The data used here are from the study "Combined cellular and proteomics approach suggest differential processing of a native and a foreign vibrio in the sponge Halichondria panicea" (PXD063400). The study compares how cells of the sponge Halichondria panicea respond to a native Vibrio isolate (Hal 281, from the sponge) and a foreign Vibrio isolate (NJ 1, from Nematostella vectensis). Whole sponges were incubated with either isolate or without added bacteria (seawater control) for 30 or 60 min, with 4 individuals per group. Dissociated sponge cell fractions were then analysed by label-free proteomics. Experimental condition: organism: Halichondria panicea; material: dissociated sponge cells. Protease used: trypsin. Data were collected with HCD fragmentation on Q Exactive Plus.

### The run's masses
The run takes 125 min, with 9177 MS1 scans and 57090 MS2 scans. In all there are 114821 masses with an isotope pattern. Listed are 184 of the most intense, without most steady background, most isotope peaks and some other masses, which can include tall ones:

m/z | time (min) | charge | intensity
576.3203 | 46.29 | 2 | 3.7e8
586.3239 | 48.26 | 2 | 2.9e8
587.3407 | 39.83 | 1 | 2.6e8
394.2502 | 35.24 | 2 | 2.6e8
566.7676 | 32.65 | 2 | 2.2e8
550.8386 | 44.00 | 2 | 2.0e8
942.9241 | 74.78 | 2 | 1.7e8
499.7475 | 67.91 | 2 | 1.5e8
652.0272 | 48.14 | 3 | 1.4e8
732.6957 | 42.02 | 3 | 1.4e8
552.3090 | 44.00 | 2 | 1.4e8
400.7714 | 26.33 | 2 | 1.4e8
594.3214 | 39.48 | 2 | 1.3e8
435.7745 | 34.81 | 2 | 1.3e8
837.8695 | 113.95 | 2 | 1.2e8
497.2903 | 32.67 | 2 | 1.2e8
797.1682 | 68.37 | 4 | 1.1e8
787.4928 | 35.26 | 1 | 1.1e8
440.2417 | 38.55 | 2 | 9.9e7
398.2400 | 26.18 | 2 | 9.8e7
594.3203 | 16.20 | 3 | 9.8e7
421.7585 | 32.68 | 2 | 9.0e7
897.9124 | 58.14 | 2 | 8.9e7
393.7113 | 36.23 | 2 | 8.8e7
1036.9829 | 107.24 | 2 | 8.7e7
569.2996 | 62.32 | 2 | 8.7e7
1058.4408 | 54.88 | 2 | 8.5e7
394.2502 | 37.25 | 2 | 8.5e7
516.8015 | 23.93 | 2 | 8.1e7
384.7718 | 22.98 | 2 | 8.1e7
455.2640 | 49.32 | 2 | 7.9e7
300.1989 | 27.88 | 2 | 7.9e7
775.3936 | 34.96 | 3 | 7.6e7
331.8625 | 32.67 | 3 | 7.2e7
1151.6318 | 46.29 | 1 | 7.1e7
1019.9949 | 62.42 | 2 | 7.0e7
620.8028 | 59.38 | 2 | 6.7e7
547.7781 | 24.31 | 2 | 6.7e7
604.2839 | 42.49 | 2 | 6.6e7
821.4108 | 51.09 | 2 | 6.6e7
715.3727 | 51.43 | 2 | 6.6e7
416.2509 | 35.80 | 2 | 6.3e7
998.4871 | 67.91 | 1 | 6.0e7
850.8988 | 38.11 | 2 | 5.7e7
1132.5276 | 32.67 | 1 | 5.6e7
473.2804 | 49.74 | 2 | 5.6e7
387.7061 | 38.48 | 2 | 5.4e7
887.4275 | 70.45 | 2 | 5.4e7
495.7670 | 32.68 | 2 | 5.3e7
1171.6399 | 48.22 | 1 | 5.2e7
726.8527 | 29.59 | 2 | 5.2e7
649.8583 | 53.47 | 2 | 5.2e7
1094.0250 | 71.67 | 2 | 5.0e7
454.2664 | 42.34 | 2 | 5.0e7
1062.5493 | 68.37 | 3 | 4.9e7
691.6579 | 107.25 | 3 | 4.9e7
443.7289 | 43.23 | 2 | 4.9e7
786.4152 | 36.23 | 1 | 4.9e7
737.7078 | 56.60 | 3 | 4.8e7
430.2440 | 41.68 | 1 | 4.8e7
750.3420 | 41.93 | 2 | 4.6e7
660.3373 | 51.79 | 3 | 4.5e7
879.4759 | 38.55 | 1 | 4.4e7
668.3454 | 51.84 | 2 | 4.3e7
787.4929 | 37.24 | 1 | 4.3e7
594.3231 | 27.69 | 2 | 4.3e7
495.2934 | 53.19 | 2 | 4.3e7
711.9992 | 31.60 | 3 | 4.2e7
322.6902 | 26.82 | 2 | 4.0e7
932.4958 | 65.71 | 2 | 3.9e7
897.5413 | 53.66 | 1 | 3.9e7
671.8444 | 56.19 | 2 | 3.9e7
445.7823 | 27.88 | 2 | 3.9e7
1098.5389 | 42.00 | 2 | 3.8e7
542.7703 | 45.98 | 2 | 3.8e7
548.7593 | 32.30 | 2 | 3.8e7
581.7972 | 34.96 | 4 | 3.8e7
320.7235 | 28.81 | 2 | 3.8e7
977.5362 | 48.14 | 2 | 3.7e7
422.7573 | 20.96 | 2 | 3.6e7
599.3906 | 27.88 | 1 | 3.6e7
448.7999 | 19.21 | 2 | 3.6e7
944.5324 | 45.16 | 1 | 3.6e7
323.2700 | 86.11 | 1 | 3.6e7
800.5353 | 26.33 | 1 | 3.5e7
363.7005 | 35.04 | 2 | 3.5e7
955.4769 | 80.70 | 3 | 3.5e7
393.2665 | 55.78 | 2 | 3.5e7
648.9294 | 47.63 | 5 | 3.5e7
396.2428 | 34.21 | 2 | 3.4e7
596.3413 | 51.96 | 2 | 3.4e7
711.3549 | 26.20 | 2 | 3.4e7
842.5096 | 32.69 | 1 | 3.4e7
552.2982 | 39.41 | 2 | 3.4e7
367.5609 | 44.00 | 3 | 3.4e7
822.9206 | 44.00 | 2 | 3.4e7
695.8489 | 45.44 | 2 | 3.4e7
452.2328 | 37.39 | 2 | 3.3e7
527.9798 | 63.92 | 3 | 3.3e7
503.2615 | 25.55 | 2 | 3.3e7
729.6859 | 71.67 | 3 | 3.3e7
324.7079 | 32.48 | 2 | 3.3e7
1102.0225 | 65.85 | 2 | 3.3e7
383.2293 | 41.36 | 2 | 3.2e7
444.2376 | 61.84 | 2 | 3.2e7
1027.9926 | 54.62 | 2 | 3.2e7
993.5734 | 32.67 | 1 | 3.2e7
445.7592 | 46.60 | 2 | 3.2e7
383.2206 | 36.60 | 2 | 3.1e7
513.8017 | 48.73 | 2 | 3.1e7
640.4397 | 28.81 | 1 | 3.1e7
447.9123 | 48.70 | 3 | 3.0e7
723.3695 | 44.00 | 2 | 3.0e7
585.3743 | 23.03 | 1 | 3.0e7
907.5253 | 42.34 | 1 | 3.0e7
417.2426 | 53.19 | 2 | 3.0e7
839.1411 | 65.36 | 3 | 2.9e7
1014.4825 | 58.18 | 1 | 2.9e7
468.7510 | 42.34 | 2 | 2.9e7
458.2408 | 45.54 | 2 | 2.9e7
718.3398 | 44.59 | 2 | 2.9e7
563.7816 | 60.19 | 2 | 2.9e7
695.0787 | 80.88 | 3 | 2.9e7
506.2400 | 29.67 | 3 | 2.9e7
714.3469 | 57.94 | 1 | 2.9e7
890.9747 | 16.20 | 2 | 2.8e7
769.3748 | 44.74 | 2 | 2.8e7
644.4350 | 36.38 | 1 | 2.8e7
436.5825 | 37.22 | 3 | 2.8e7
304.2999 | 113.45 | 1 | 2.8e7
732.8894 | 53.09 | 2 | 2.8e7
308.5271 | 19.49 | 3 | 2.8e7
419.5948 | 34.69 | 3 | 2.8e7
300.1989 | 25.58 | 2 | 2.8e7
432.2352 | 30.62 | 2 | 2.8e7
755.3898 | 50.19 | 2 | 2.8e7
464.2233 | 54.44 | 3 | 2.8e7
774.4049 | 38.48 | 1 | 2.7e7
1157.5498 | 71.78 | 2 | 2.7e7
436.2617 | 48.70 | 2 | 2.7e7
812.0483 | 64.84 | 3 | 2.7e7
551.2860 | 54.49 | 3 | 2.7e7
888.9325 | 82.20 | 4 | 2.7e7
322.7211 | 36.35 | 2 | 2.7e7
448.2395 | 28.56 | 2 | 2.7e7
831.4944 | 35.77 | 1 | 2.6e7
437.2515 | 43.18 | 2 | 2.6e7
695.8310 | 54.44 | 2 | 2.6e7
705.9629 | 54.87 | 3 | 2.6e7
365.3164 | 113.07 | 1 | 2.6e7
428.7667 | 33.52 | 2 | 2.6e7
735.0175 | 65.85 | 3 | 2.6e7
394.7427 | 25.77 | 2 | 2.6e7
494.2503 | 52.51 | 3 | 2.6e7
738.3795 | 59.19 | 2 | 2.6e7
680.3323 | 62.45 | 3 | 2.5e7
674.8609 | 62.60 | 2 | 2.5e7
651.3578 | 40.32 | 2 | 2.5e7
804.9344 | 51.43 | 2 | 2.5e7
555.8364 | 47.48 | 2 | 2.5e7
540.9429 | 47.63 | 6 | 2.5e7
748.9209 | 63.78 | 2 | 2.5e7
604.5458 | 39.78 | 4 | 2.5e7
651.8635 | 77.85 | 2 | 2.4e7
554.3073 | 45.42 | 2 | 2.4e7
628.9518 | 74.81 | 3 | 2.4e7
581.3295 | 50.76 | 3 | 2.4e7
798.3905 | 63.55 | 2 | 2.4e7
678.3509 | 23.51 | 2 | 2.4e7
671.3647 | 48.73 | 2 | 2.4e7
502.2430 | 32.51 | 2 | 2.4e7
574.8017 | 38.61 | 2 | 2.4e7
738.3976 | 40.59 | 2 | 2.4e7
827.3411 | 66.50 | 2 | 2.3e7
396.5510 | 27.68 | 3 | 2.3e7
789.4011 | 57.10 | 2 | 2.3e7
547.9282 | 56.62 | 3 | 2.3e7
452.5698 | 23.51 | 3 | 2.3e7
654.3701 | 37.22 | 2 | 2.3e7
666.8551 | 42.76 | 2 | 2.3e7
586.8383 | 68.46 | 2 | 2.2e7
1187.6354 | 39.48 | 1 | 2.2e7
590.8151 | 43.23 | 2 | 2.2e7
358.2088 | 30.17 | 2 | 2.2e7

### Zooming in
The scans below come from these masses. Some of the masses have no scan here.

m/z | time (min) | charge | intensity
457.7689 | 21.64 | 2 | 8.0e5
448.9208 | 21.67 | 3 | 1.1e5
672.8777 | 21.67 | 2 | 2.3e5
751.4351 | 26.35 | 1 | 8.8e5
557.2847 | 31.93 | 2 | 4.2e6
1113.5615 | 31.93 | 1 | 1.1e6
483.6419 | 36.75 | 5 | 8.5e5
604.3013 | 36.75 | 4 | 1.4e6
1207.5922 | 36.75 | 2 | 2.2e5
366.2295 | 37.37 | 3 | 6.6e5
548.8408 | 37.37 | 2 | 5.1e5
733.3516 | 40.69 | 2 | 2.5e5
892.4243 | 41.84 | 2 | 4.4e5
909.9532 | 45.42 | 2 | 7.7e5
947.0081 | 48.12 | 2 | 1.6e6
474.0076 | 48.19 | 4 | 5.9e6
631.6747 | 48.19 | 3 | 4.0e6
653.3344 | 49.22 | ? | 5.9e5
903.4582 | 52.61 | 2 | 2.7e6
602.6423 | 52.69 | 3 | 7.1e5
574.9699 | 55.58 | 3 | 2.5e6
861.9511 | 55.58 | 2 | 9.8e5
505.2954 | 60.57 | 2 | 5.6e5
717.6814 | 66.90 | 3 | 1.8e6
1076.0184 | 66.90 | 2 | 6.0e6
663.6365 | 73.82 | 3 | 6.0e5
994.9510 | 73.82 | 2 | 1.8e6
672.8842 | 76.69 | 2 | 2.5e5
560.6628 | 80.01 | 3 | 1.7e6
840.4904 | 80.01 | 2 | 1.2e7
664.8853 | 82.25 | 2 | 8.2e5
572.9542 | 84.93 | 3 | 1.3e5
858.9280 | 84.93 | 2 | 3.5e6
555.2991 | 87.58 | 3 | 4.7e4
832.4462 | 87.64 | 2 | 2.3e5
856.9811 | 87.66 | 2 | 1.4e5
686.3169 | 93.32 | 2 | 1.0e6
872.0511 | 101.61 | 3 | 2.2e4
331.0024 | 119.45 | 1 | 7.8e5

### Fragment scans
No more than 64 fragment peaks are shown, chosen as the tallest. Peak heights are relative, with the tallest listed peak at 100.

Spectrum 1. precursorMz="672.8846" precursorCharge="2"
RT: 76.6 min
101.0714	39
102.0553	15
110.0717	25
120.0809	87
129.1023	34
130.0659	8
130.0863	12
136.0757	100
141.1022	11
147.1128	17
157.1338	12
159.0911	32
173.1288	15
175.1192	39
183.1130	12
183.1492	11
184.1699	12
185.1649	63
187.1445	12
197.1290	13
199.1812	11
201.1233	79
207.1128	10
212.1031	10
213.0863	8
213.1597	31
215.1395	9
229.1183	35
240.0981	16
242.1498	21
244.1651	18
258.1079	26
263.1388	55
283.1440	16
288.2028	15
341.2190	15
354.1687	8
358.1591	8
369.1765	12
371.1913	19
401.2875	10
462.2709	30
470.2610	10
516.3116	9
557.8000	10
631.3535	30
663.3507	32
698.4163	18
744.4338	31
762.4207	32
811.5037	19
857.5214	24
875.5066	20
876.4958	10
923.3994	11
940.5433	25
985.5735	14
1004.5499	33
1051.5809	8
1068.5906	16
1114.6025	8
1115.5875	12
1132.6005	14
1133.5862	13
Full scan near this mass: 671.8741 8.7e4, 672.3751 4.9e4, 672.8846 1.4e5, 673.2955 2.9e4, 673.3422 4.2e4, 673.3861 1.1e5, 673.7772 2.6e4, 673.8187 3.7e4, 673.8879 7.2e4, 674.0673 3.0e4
Explained peaks: 175.1192 y1 | 288.2028 y2 | 401.2875 y3 | 516.3116 y4 | 663.3507 y5 | 762.4207 y6 | 875.5066 y7 | 1004.5499 y8 | 1132.6005 y9 | 213.1597 b2 | 341.2190 b3 | 470.2610 b4 | 698.4163 y6-CH4SO | 811.5037 y7-CH4SO | 940.5433 y8-CH4SO | 1114.6025 y9-H2O | 1115.5875 y9-NH3 | 557.8000 y9-H2O++ | 185.1649 a2 | 371.1913 internal LQE | 101.0714 Q immonium | 102.0553 E immonium
Candidate sequences:
#1 VLQELVM(ox)DILR (prob. 99%)

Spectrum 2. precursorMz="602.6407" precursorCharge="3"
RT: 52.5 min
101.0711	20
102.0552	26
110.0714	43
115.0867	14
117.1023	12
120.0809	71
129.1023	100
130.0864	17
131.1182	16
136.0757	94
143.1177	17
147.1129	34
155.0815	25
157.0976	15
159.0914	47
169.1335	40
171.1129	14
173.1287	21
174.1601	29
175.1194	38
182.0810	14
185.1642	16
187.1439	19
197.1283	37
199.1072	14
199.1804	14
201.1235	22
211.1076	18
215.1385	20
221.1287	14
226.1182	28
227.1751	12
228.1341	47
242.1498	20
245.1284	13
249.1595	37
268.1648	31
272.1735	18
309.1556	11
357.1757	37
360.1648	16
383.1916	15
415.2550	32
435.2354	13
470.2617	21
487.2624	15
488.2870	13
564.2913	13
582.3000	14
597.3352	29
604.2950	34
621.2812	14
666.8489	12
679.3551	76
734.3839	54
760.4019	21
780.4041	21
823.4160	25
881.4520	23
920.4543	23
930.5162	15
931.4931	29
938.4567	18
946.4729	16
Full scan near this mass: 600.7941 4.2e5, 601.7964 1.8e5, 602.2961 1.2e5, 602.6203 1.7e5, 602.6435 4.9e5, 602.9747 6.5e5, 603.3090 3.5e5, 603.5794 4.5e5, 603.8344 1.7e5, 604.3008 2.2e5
Explained peaks: 175.1194 y1 | 272.1735 y2 | 435.2354 y3 | 582.3000 y4 | 679.3551 y5 | 780.4041 y6 | 881.4520 y7 | 228.1341 b2 | 357.1757 b3 | 470.2617 b4 | 564.2913 y4-H2O | 211.1076 b2-NH3 | 101.0711 Q immonium | 102.0552 E immonium | 120.0809 F immonium | 136.0757 Y immonium
Candidate sequences:
#1 VQEIPQTETTPFYPR (prob. 99%)

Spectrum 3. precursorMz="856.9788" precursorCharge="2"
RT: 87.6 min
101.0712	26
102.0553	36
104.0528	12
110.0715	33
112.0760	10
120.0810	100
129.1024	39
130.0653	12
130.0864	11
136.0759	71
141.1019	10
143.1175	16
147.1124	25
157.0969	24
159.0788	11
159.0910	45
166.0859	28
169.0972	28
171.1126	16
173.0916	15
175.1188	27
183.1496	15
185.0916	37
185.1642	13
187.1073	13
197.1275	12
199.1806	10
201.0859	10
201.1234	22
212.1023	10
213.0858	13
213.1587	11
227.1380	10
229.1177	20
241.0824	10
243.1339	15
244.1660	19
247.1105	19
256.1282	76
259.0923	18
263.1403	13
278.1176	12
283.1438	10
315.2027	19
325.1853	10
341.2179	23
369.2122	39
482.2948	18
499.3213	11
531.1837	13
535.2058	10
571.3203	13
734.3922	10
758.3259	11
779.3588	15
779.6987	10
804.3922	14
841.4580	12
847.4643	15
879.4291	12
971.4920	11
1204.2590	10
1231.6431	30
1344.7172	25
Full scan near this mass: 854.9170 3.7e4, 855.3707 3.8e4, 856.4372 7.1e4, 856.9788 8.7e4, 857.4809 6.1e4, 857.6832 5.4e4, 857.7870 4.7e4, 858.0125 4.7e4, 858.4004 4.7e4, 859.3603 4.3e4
Explained peaks: 147.1124 y1 | 244.1660 y2 | 315.2027 y3 | 499.3213 y5 | 971.4920 y9 | 1231.6431 y11 | 185.0916 b2 | 256.1282 b3 | 369.2122 b4 | 482.2948 b5 | 129.1024 y1-H2O | 130.0864 y1-NH3 | 227.1380 y2-NH3 | 157.0969 a2 | 341.2179 a4 | 102.0553 E immonium | 120.0810 F immonium
Candidate sequences:
#1 SPAILFIDEIDAIAPK (prob. 50%)
#2 SPAIIFIDEIDAIAPK (prob. 50%)

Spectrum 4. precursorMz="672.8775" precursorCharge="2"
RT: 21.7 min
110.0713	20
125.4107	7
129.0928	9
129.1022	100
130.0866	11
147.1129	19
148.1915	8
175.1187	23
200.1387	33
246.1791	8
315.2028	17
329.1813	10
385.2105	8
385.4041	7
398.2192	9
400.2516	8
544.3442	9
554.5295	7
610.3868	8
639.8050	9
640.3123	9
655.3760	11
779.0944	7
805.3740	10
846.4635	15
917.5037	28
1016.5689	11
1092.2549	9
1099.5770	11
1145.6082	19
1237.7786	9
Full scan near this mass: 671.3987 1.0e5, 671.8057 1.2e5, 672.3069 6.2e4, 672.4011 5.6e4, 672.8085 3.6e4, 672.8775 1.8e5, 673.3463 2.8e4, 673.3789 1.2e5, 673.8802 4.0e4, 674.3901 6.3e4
Explained peaks: 147.1129 y1 | 246.1791 y2 | 544.3442 y5 | 846.4635 y8 | 917.5037 y9 | 1016.5689 y10 | 1145.6082 y11 | 200.1387 b2 | 329.1813 b3 | 1099.5770 b11 | 129.1022 y1-H2O | 130.0866 y1-NH3
Candidate sequences:
#1 AKEVANSTANLVK (prob. 99%)

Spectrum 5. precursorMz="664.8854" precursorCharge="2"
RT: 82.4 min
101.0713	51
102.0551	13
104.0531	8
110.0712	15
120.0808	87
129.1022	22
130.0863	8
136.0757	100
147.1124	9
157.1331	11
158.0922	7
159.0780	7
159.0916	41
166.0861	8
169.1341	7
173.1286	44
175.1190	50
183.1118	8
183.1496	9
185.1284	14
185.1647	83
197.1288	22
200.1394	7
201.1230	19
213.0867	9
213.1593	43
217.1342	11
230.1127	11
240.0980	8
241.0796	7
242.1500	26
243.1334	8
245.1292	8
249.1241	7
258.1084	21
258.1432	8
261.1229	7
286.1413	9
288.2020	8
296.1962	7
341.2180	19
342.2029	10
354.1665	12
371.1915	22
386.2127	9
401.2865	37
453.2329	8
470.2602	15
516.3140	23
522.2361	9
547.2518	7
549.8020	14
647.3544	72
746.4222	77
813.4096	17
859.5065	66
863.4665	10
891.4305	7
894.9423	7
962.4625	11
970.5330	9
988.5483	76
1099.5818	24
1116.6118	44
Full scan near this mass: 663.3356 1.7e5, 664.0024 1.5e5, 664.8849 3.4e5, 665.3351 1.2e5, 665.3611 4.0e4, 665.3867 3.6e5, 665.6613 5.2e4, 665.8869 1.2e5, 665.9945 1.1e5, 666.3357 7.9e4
Compared with scan 1, this peptide measures about 16.00 Da lighter. Recurring here: that scan's b2, b3, b4, y1, y2, y3 and y4. Moved by the same mass: that scan's y5 to 647.3544, y6 to 746.4222, y7 to 859.5065, y8 to 988.5483, y9 to 1116.6118.
Explained peaks: 175.1190 y1 | 288.2020 y2 | 401.2865 y3 | 516.3140 y4 | 647.3544 y5 | 746.4222 y6 | 859.5065 y7 | 988.5483 y8 | 1116.6118 y9 | 213.1593 b2 | 341.2180 b3 | 470.2602 b4 | 158.0922 y1-NH3 | 970.5330 y8-H2O | 1099.5818 y9-NH3 | 549.8020 y9-H2O++ | 453.2329 b4-NH3 | 185.1647 a2 | 230.1127 internal QE-CO | 240.0980 internal QE-H2O | 242.1500 internal LQ | 243.1334 internal EL | 258.1084 internal QE | 342.2029 internal ELV | 371.1915 internal LQE | 101.0713 Q immonium | 102.0551 E immonium | 104.0531 M immonium
Candidate sequences:
#1 VLQELVMDILR (prob. 99%)

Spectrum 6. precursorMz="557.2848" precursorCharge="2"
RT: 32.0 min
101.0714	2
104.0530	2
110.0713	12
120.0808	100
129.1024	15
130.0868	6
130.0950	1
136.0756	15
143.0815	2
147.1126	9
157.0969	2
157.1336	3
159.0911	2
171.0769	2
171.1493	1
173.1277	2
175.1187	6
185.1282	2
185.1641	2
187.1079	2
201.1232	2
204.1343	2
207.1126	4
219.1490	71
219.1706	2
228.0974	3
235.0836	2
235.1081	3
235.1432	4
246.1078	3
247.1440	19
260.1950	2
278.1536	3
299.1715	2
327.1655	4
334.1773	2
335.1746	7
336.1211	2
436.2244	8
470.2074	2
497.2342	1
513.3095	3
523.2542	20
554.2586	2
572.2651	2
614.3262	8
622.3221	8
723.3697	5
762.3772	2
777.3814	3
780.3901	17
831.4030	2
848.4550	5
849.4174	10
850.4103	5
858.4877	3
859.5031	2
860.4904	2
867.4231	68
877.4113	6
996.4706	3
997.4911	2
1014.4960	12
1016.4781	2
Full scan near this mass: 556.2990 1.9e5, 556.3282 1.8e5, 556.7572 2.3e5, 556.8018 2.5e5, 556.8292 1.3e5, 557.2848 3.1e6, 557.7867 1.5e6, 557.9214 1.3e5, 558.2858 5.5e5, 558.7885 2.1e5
Explained peaks: 147.1126 y1 | 278.1536 y2 | 335.1746 y3 | 436.2244 y4 | 523.2542 y5 | 622.3221 y6 | 723.3697 y7 | 780.3901 y8 | 867.4231 y9 | 1014.4960 y10 | 247.1440 b2 | 334.1773 b3 | 129.1024 y1-H2O | 130.0868 y1-NH3 | 762.3772 y8-H2O | 849.4174 y9-H2O | 219.1490 a2 | 173.1277 internal TV-CO | 187.1079 internal VS | 201.1232 internal TV | 207.1126 internal FS-CO | 228.0974 internal SGT-H2O | 235.1081 internal FS | 246.1078 internal SGT | 104.0530 M immonium | 120.0808 F immonium
Candidate sequences:
#1 VFSGTVSTGMK (prob. 99%)

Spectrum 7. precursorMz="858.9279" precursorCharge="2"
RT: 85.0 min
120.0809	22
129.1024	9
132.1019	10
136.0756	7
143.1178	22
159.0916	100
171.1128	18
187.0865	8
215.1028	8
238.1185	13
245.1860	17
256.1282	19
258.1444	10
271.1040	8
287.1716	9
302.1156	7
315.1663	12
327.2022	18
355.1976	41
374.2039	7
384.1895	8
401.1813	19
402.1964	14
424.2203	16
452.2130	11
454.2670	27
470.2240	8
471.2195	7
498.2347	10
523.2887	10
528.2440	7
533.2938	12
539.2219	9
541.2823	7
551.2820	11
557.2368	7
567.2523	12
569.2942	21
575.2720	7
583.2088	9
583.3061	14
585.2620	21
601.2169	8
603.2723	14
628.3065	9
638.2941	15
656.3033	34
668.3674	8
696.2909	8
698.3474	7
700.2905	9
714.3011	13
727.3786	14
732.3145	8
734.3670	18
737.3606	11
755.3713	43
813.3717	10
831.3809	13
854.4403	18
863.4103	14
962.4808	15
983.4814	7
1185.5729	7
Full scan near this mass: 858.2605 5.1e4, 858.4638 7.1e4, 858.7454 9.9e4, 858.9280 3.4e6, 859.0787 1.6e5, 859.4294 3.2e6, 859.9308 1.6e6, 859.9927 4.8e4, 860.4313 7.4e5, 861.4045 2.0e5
Explained peaks: 132.1019 y1 | 245.1860 y2 | 533.2938 y6 | 734.3670 y9 | 863.4103 y10 | 962.4808 y11 | 215.1028 b2 | 401.1813 b3 | 498.2347 b4 | 585.2620 b5 | 656.3033 b6 | 755.3713 b7 | 854.4403 b8 | 983.4814 b9 | 567.2523 b5-H2O | 638.2941 b6-H2O | 737.3606 b7-H2O | 628.3065 a6 | 727.3786 a7 | 143.1178 internal AV-CO | 171.1128 internal AV | 238.1185 internal PSA-H2O | 256.1282 internal PSA | 258.1444 internal SAV | 302.1156 internal DW | 315.1663 internal GSGL | 355.1976 internal PSAV | 454.2670 internal PSAVV | 583.3061 internal PSAVVE | 159.0916 W immonium
Candidate sequences:
#1 VDWPSAVVEGGSSGSGLL (prob. 99%)

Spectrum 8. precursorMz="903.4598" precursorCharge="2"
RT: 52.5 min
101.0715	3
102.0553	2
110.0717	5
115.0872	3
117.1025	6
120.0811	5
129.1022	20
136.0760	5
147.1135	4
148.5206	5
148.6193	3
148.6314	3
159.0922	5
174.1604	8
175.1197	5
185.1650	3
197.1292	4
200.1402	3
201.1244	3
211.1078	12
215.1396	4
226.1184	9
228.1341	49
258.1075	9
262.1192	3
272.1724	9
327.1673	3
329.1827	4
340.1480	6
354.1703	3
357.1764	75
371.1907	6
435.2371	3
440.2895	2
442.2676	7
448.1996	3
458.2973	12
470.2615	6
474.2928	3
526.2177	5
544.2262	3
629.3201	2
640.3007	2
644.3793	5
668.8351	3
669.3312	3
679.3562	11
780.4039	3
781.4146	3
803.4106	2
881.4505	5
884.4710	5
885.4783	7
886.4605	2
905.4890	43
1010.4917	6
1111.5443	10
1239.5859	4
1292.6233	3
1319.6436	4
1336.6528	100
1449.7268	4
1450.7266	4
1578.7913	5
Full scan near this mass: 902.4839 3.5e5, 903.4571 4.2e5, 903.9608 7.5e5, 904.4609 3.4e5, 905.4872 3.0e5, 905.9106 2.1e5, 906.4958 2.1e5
The same neutral mass as scan 2, in a different charge state and at about the same time. Recurring here: that scan's b3, b4, y1, y2, y3, y5, y6 and y7.
Explained peaks: 175.1197 y1 | 272.1724 y2 | 435.2371 y3 | 679.3562 y5 | 780.4039 y6 | 881.4505 y7 | 1010.4917 y8 | 1111.5443 y9 | 1239.5859 y10 | 1336.6528 y11 | 668.8351 y11++ | 1449.7268 y12 | 1578.7913 y13 | 228.1341 b2 | 357.1764 b3 | 470.2615 b4 | 1319.6436 y11-NH3 | 211.1078 b2-NH3 | 340.1480 b3-NH3 | 200.1402 a2 | 329.1827 a3 | 442.2676 a4 | 226.1184 internal PQ | 258.1075 internal QE | 327.1673 internal PQT | 371.1907 internal QEI | 101.0715 Q immonium | 102.0553 E immonium | 120.0811 F immonium | 136.0760 Y immonium | 669.3312 y11++ 13C | 1450.7266 y12 13C
Candidate sequences:
#1 VQEIPQTETTPFYPR (prob. 99%)

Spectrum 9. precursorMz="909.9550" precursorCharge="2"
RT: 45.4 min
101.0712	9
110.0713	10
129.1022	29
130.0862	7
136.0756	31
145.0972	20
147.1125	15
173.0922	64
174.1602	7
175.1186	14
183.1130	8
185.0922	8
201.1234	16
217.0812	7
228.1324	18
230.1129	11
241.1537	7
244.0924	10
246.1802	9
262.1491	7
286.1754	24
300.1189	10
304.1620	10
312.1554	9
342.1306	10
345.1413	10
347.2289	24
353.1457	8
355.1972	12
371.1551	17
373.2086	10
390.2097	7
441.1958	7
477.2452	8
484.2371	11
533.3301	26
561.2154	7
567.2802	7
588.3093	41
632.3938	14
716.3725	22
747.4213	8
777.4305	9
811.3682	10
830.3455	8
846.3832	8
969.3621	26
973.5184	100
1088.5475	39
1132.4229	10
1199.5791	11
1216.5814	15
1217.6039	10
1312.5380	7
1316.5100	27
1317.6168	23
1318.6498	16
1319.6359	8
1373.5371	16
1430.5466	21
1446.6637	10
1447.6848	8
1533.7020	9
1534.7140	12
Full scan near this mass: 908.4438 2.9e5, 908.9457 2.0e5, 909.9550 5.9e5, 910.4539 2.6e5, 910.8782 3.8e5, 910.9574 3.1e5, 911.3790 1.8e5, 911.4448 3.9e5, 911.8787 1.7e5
Explained peaks: 147.1125 y1 | 246.1802 y2 | 347.2289 y3 | 533.3301 y5 | 973.5184 y9 | 1088.5475 y10 | 173.0922 b2 | 286.1754 b3 | 373.2086 b4 | 846.3832 b8 | 129.1022 y1-H2O | 130.0862 y1-NH3 | 1199.5791 y11-NH3 | 355.1972 b4-H2O | 484.2371 b5-H2O | 145.0972 a2 | 345.1413 internal TQD | 441.1958 internal PDDI | 101.0712 Q immonium
Candidate sequences:
#1 TALSETQDPDDISVTVK (prob. 99%)

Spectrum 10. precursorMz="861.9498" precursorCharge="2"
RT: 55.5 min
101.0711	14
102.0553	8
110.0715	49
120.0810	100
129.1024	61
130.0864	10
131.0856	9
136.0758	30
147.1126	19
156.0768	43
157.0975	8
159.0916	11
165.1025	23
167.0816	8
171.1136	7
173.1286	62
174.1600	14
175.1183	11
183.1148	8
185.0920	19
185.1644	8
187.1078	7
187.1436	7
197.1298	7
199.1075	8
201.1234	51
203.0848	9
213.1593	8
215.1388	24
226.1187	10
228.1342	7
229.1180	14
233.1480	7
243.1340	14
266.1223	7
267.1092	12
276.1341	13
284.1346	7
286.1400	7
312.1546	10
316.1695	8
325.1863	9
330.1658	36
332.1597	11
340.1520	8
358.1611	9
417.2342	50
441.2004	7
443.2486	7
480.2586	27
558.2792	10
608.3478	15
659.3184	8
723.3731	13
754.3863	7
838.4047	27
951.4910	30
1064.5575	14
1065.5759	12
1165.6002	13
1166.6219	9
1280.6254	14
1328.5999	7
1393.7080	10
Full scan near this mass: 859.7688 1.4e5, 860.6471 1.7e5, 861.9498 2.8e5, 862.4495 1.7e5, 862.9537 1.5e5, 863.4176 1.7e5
Explained peaks: 156.0768 y1 | 284.1346 y2 | 480.2586 y4 | 608.3478 y5 | 723.3731 y6 | 838.4047 y7 | 951.4910 y8 | 1064.5575 y9 | 1165.6002 y10 | 1280.6254 y11 | 1393.7080 y12 | 201.1234 b2 | 330.1658 b3 | 443.2486 b4 | 558.2792 b5 | 659.3184 b6 | 266.1223 y2-H2O | 267.1092 y2-NH3 | 183.1148 b2-H2O | 312.1546 b3-H2O | 754.3863 b7-H2O | 173.1286 a2 | 187.1436 internal TL-CO | 197.1298 internal PV | 215.1388 internal TL | 228.1342 internal VQ | 229.1180 internal VE | 243.1340 internal EL | 325.1863 internal PVQ | 340.1520 internal ELD-H2O | 358.1611 internal ELD | 101.0711 Q immonium | 102.0553 E immonium | 110.0715 H immonium
Candidate sequences:
#1 TVELDTLLDDKPVQH (prob. 99%)

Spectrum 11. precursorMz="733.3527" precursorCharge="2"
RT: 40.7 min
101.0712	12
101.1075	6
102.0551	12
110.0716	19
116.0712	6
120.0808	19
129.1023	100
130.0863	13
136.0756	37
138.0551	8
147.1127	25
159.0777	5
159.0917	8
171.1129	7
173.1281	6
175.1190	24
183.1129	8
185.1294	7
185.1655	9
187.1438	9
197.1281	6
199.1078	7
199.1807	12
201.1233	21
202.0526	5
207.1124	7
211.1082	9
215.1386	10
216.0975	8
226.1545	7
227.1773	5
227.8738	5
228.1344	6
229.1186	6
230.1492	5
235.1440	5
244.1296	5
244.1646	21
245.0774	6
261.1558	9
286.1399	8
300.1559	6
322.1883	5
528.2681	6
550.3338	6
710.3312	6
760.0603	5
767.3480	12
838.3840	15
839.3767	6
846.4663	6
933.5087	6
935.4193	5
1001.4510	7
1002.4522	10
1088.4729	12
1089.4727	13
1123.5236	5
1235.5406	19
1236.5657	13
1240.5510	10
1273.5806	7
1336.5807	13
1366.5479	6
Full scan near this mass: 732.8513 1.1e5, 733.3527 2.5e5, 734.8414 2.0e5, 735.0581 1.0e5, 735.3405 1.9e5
Explained peaks: 175.1190 y1 | 710.3312 y5 | 767.3480 y6 | 838.3840 y7 | 1001.4510 y8 | 1088.4729 y9 | 1235.5406 y10 | 1336.5807 y11 | 230.1492 b2 | 101.1075 a1 | 101.0712 Q immonium | 102.0551 E immonium | 120.0808 F immonium | 136.0756 Y immonium | 1002.4522 y8 13C | 1089.4727 y9 13C
Candidate sequences:
#1 KTFSYAGFEMQR at M+1 (prob. 99%)

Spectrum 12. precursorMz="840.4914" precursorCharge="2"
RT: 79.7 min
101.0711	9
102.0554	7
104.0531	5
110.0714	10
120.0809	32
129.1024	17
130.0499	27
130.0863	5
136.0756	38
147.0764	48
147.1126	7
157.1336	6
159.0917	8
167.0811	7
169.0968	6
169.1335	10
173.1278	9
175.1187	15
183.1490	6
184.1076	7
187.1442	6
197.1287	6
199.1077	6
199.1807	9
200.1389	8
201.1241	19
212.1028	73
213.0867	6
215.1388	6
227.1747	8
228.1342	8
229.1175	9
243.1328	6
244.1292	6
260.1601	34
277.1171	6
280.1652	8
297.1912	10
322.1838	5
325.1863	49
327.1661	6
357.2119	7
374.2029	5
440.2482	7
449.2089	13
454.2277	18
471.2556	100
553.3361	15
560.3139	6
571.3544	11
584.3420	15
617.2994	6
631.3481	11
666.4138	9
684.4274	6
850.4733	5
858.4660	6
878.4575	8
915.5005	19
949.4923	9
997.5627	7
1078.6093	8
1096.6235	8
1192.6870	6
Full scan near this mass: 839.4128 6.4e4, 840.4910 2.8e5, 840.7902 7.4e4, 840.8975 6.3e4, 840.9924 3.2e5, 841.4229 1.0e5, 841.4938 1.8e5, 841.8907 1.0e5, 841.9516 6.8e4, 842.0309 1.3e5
Explained peaks: 147.0764 y1 | 260.1601 y2 | 374.2029 y3 | 471.2556 y4 | 584.3420 y5 | 227.1747 b2 | 684.4274 b7 | 997.5627 b11 | 1096.6235 b12 | 130.0499 y1-NH3 | 243.1328 y2-NH3 | 454.2277 y4-NH3 | 553.3361 b6-H2O | 666.4138 b7-H2O | 1192.6870 b13-NH3 | 199.1807 a2 | 244.1292 internal SGV | 325.1863 internal LPN | 357.2119 internal LSGV | 101.0711 Q immonium
Candidate sequences:
#1 LLSGVTIAQGGVLPNIQ (prob. 99%)

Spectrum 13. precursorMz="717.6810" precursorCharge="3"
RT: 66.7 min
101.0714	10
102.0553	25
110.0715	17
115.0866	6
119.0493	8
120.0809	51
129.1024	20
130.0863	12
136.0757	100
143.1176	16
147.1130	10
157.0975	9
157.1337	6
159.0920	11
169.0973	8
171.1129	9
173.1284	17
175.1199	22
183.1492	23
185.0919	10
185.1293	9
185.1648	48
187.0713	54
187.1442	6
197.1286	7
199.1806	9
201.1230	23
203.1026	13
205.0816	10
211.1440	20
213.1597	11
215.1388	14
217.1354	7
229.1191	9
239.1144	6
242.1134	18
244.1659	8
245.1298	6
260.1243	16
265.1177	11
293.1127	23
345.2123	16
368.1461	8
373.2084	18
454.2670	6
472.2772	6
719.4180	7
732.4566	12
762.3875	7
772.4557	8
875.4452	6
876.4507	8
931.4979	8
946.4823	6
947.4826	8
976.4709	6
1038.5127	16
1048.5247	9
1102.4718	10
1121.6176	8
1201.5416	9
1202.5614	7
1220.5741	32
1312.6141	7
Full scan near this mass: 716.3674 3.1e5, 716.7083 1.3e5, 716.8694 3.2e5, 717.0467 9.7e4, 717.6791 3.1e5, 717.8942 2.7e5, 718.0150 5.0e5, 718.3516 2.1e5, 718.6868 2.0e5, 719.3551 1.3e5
Explained peaks: 205.0816 y2 | 368.1461 y3 | 203.1026 b2 | 260.1243 b3 | 373.2084 b4 | 472.2772 b5 | 187.0713 y2-H2O | 1312.6141 y13-H2O | 185.0919 b2-H2O | 242.1134 b3-H2O | 454.2670 b5-H2O | 345.2123 a4 | 102.0553 E immonium | 110.0715 H immonium | 120.0809 F immonium | 136.0757 Y immonium
Candidate sequences:
#1 TTGIVFDSGDGVSHTVPIYEG (prob. 90%)

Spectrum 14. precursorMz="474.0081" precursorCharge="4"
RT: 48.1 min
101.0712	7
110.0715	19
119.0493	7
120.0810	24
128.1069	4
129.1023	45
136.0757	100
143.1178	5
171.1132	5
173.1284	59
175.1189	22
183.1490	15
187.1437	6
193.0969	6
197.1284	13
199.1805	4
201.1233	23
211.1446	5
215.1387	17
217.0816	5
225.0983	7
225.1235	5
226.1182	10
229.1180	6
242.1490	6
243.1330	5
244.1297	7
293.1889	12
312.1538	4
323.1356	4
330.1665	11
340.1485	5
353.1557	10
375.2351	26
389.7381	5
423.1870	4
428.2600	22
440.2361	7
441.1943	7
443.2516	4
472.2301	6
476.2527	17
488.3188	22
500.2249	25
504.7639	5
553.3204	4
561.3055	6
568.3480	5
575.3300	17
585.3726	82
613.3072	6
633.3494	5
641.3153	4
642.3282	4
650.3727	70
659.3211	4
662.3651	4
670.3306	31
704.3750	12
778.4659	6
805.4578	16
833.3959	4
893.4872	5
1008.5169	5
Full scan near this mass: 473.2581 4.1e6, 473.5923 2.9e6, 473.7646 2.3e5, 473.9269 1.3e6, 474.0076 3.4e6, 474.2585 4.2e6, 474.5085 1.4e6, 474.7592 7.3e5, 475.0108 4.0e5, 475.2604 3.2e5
Explained peaks: 175.1189 y1 | 440.2361 y3 | 553.3204 y4 | 650.3727 y5 | 778.4659 y6 | 389.7381 y6++ | 893.4872 y7 | 1008.5169 y8 | 504.7639 y8++ | 561.3055 y9++ | 201.1233 b2 | 330.1665 b3 | 443.2516 b4 | 659.3211 b6 | 633.3494 y5-NH3 | 312.1538 b3-H2O | 641.3153 b6-H2O | 173.1284 a2 | 101.0712 Q immonium | 110.0715 H immonium
Candidate sequences:
#1 TVELDTLLDDKPIQHR (prob. 99%)

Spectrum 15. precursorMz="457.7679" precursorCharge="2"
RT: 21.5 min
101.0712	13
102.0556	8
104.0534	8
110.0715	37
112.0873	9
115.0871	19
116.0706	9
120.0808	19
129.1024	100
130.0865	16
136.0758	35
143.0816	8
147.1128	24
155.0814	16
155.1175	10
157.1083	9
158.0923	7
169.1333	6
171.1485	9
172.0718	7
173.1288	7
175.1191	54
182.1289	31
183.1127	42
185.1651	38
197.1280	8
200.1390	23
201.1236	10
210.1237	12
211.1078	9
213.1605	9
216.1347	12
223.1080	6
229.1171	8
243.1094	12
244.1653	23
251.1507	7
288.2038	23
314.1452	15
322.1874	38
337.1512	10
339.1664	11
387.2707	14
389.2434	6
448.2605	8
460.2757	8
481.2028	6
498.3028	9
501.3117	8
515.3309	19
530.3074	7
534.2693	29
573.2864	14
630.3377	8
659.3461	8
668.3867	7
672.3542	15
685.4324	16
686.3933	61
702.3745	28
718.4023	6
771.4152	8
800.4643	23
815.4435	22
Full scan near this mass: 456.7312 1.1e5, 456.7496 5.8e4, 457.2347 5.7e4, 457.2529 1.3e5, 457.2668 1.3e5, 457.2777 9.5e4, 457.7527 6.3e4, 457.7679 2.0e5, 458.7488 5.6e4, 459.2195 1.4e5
Explained peaks: -
Candidate sequences: unassigned

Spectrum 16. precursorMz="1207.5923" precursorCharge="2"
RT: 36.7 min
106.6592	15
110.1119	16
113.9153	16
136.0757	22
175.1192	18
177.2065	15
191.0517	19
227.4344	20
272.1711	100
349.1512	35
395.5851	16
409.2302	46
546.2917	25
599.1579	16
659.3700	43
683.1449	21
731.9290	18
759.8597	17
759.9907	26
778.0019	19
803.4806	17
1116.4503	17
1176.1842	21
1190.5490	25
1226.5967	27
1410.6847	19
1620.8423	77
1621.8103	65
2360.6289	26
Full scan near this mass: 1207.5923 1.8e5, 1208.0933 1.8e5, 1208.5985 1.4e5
Explained peaks: 175.1192 y1 | 272.1711 y2 | 409.2302 y3 | 546.2917 y4 | 659.3700 y5 | 1410.6847 y13 | 1620.8423 y15 | 349.1512 b3 | 136.0757 Y immonium
Candidate sequences:
#1 YQGWSATPIANGSLGHDIHHPR (prob. 90%)

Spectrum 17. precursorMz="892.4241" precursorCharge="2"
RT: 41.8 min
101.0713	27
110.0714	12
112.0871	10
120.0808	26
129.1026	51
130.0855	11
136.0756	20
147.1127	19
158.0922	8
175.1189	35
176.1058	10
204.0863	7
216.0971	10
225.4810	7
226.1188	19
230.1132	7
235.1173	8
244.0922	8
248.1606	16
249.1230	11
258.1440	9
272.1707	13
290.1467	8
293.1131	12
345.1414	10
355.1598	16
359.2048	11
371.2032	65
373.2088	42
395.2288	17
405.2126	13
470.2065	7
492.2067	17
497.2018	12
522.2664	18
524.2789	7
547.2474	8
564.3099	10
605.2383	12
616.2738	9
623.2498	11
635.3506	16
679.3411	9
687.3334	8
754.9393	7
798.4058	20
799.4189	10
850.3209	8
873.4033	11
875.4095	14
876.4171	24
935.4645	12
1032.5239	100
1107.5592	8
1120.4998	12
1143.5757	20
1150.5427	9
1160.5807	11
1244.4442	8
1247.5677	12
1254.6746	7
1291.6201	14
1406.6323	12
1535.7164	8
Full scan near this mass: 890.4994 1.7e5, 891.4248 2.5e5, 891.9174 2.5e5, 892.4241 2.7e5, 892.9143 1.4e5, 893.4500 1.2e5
Explained peaks: 175.1189 y1 | 272.1707 y2 | 359.2048 y3 | 522.2664 y4 | 635.3506 y5 | 798.4058 y6 | 935.4645 y7 | 1032.5239 y8 | 1160.5807 y9 | 1291.6201 y10 | 1406.6323 y11 | 249.1230 b2 | 492.2067 b4 | 623.2498 b5 | 158.0922 y1-NH3 | 605.2383 b5-H2O | 345.1414 internal TQD | 101.0713 Q immonium | 110.0714 H immonium | 112.0871 R-NH3 immonium | 120.0808 F immonium | 136.0756 Y immonium
Candidate sequences:
#1 FTQDMQPHYIYSPR at M+1 (prob. 99%)

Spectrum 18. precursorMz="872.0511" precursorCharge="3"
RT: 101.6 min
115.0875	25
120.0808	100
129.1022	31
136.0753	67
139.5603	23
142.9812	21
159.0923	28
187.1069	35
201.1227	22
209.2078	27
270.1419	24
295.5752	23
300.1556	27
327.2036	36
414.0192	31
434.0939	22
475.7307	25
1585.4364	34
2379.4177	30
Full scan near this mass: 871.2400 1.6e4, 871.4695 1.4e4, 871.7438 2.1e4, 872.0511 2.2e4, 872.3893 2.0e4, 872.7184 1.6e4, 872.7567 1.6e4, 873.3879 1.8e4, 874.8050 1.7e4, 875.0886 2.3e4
Explained peaks: -
Candidate sequences: unassigned

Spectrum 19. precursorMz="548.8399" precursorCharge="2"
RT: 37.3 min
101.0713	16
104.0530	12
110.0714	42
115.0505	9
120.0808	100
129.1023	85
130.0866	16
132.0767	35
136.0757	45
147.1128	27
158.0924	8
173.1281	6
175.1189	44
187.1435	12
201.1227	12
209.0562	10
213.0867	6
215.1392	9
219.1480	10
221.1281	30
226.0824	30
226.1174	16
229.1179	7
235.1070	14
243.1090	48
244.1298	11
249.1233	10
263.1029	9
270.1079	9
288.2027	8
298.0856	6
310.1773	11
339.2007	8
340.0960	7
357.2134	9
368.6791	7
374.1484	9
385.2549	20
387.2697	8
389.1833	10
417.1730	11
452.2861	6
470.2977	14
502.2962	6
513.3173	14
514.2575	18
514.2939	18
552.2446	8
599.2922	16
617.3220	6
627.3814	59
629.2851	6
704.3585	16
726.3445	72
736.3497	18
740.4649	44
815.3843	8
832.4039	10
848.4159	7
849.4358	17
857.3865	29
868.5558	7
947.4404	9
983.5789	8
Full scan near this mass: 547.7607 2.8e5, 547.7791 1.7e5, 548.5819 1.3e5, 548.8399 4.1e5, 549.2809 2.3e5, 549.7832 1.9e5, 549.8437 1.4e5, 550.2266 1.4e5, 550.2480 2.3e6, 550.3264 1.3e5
Explained peaks: 175.1189 y1 | 288.2027 y2 | 385.2549 y3 | 514.2939 y4 | 627.3814 y5 | 740.4649 y6 | 868.5558 y7 | 983.5789 y8 | 229.1179 b2 | 357.2134 b3 | 470.2977 b4 | 158.0924 y1-NH3 | 339.2007 b3-H2O | 452.2861 b4-H2O | 201.1227 a2
Candidate sequences:
#1 LDKIIEPLR (prob. 99%)

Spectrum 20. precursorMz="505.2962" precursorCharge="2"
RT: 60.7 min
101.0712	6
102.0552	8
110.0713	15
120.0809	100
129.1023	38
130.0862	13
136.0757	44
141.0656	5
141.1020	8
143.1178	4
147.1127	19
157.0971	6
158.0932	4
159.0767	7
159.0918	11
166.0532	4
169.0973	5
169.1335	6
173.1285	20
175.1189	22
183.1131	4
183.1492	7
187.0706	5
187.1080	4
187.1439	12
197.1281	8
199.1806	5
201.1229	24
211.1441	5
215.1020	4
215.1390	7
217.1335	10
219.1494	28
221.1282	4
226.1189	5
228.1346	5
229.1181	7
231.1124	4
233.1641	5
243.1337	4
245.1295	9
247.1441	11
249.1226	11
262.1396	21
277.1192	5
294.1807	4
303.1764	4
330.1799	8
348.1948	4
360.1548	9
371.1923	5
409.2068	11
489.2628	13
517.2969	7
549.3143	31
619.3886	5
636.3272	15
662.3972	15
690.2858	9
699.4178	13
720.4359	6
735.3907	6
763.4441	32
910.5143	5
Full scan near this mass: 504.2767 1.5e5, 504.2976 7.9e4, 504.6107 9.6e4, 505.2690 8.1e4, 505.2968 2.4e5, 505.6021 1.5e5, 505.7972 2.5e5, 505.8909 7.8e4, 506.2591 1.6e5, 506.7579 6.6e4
Explained peaks: 175.1189 y1 | 549.3143 y5 | 662.3972 y6 | 763.4441 y7 | 910.5143 y8 | 247.1441 b2 | 348.1948 b3 | 158.0932 y1-NH3 | 330.1799 b3-H2O | 219.1494 a2 | 228.1346 internal GAV | 120.0809 F immonium
Candidate sequences:
#1 VFTIGAVFR (prob. 98%)

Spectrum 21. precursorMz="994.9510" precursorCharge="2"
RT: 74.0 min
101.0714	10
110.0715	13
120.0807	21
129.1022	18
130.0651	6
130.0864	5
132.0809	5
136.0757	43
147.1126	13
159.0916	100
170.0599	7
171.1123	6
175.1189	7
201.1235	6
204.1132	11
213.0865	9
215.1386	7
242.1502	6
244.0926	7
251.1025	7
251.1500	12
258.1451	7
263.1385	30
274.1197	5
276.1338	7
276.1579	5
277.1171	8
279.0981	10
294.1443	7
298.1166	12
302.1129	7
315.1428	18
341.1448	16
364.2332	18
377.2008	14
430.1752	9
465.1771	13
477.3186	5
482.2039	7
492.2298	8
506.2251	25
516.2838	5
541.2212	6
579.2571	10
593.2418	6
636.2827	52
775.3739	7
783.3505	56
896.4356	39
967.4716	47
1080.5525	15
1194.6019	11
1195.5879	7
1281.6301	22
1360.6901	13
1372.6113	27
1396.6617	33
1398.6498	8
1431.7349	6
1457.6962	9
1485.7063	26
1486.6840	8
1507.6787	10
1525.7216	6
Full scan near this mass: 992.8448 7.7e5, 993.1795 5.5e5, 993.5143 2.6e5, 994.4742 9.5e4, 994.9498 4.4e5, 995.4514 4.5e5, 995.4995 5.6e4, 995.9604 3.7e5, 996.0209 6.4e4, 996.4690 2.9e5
Explained peaks: 147.1126 y1 | 276.1579 y2 | 377.2008 y3 | 492.2298 y4 | 579.2571 y5 | 636.2827 y6 | 783.3505 y7 | 896.4356 y8 | 967.4716 y9 | 1080.5525 y10 | 1194.6019 y11 | 1281.6301 y12 | 1396.6617 y13 | 279.0981 b2 | 465.1771 b3 | 593.2418 b4 | 129.1022 y1-H2O | 130.0864 y1-NH3 | 258.1451 y2-H2O | 1507.6787 y14-NH3 | 251.1025 a2 | 244.0926 internal QD | 274.1197 internal DW-CO | 302.1129 internal DW | 315.1428 internal WQ | 430.1752 internal DWQ | 101.0714 Q immonium | 120.0807 F immonium | 136.0757 Y immonium | 159.0916 W immonium
Candidate sequences:
#1 YDWQDSNLALFGSDTEK (prob. 99%)

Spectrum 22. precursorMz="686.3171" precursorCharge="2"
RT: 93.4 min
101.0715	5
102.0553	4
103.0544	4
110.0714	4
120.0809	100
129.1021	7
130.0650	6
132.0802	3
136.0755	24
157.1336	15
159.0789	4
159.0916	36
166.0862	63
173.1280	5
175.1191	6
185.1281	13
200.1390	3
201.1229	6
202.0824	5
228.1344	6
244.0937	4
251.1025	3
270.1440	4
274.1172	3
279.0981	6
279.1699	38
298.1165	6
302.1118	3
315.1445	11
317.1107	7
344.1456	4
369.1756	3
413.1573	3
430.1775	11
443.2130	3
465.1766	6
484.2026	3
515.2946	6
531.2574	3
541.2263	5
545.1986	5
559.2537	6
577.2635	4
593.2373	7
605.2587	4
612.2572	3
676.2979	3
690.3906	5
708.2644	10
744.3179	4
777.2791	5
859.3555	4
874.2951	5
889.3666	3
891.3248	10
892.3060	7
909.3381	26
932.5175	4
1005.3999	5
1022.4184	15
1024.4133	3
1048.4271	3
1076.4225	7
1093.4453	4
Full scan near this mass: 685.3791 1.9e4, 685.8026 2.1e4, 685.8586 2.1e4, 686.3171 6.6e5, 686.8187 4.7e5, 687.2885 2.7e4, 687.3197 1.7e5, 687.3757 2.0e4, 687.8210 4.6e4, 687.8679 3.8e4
Compared with scan 21, the neutral mass is about 617.27 Da lighter. The peaks in common include that scan's b2, b3 and b4. Shifted by that mass: scan 21's y7 to 166.0862 (y1 here), y8 to 279.1699 (y2 here).
Explained peaks: 166.0862 y1 | 279.1699 y2 | 279.0981 b2 | 465.1766 b3 | 593.2373 b4 | 708.2644 b5 | 909.3381 b7 | 1022.4184 b8 | 1093.4453 b9 | 777.2791 b6-H2O | 891.3248 b7-H2O | 892.3060 b7-NH3 | 1005.3999 b8-NH3 | 1076.4225 b9-NH3 | 251.1025 a2 | 157.1336 internal LA-CO | 185.1281 internal LA | 200.1390 internal NL-CO | 202.0824 internal SN | 228.1344 internal NL | 244.0937 internal QD | 274.1172 internal DW-CO | 302.1118 internal DW | 315.1445 internal WQ | 317.1107 internal DSN | 545.1986 internal DWQD | 101.0715 Q immonium | 120.0809 F immonium | 136.0755 Y immonium | 159.0916 W immonium
Candidate sequences:
#1 YDWQDSNLALF (prob. 99%)

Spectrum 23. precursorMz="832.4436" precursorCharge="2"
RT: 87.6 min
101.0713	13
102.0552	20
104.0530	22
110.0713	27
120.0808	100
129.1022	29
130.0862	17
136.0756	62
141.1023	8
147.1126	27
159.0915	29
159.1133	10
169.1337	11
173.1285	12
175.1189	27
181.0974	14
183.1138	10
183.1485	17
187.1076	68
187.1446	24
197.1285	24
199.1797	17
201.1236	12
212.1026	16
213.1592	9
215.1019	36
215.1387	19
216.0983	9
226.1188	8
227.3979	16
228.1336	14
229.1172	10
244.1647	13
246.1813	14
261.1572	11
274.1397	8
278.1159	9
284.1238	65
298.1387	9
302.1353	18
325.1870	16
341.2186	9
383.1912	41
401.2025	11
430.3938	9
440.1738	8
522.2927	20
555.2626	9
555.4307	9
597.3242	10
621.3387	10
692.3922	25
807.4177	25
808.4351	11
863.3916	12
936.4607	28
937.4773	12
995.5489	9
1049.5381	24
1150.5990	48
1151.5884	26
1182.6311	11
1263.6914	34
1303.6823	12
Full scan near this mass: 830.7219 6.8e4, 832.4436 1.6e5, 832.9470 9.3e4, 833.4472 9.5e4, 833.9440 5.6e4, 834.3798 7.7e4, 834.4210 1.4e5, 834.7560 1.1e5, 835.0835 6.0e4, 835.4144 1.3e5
Explained peaks: 147.1126 y1 | 246.1813 y2 | 522.2927 y4 | 692.3922 y6 | 807.4177 y7 | 936.4607 y8 | 1049.5381 y9 | 1150.5990 y10 | 1263.6914 y11 | 215.1019 b2 | 302.1353 b3 | 401.2025 b4 | 129.1022 y1-H2O | 130.0862 y1-NH3 | 284.1238 b3-H2O | 383.1912 b4-H2O | 597.3242 b6-H2O | 187.1076 a2 | 274.1397 a3 | 187.1446 internal LT-CO | 197.1285 internal LT-H2O | 201.1236 internal EV-CO | 213.1592 internal VL | 215.1387 internal LT | 229.1172 internal EV | 261.1572 internal IF | 102.0552 E immonium | 120.0808 F immonium
Candidate sequences:
#1 DVSVLTIEDGIFEVK (prob. 99%)

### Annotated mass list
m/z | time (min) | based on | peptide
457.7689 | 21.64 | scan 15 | no label
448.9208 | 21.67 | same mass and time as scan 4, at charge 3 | AKEVANSTANLVK
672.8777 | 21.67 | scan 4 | AKEVANSTANLVK
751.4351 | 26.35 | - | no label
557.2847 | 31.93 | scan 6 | VFSGTVSTGMK
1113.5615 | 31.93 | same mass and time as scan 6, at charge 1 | VFSGTVSTGMK
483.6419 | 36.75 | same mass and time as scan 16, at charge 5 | YQGWSATPIANGSLGHDIHHPR
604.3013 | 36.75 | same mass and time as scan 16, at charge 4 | YQGWSATPIANGSLGHDIHHPR
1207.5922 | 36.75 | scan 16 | YQGWSATPIANGSLGHDIHHPR
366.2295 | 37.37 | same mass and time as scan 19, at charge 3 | LDKIIEPLR
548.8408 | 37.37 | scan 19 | LDKIIEPLR
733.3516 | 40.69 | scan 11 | KTFSYAGFEMQR at M+1
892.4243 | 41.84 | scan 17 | FTQDMQPHYIYSPR at M+1
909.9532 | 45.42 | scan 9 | TALSETQDPDDISVTVK
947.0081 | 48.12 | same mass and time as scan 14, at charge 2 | TVELDTLLDDKPIQHR
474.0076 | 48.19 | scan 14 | TVELDTLLDDKPIQHR
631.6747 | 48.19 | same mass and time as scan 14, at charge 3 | TVELDTLLDDKPIQHR
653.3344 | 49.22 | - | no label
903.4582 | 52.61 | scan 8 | VQEIPQTETTPFYPR
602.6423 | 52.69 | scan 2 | VQEIPQTETTPFYPR
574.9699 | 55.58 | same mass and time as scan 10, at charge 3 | TVELDTLLDDKPVQH
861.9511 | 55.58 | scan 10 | TVELDTLLDDKPVQH
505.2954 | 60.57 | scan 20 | VFTIGAVFR
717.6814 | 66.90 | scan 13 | TTGIVFDSGDGVSHTVPIYEG
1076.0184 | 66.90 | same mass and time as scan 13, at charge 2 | TTGIVFDSGDGVSHTVPIYEG
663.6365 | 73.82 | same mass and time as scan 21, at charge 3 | YDWQDSNLALFGSDTEK
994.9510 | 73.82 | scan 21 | YDWQDSNLALFGSDTEK
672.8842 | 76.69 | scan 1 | VLQELVM(ox)DILR
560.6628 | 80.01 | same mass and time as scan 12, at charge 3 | LLSGVTIAQGGVLPNIQ
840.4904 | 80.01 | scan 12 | LLSGVTIAQGGVLPNIQ
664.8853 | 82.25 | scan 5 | VLQELVMDILR
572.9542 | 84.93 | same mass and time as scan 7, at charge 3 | VDWPSAVVEGGSSGSGLL
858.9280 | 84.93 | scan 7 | VDWPSAVVEGGSSGSGLL
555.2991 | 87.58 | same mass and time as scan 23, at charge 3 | DVSVLTIEDGIFEVK
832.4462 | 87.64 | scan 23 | DVSVLTIEDGIFEVK
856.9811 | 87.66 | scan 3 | SPAILFIDEIDAIAPK (I or L uncertain)
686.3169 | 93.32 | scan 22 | YDWQDSNLALF
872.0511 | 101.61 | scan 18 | no label
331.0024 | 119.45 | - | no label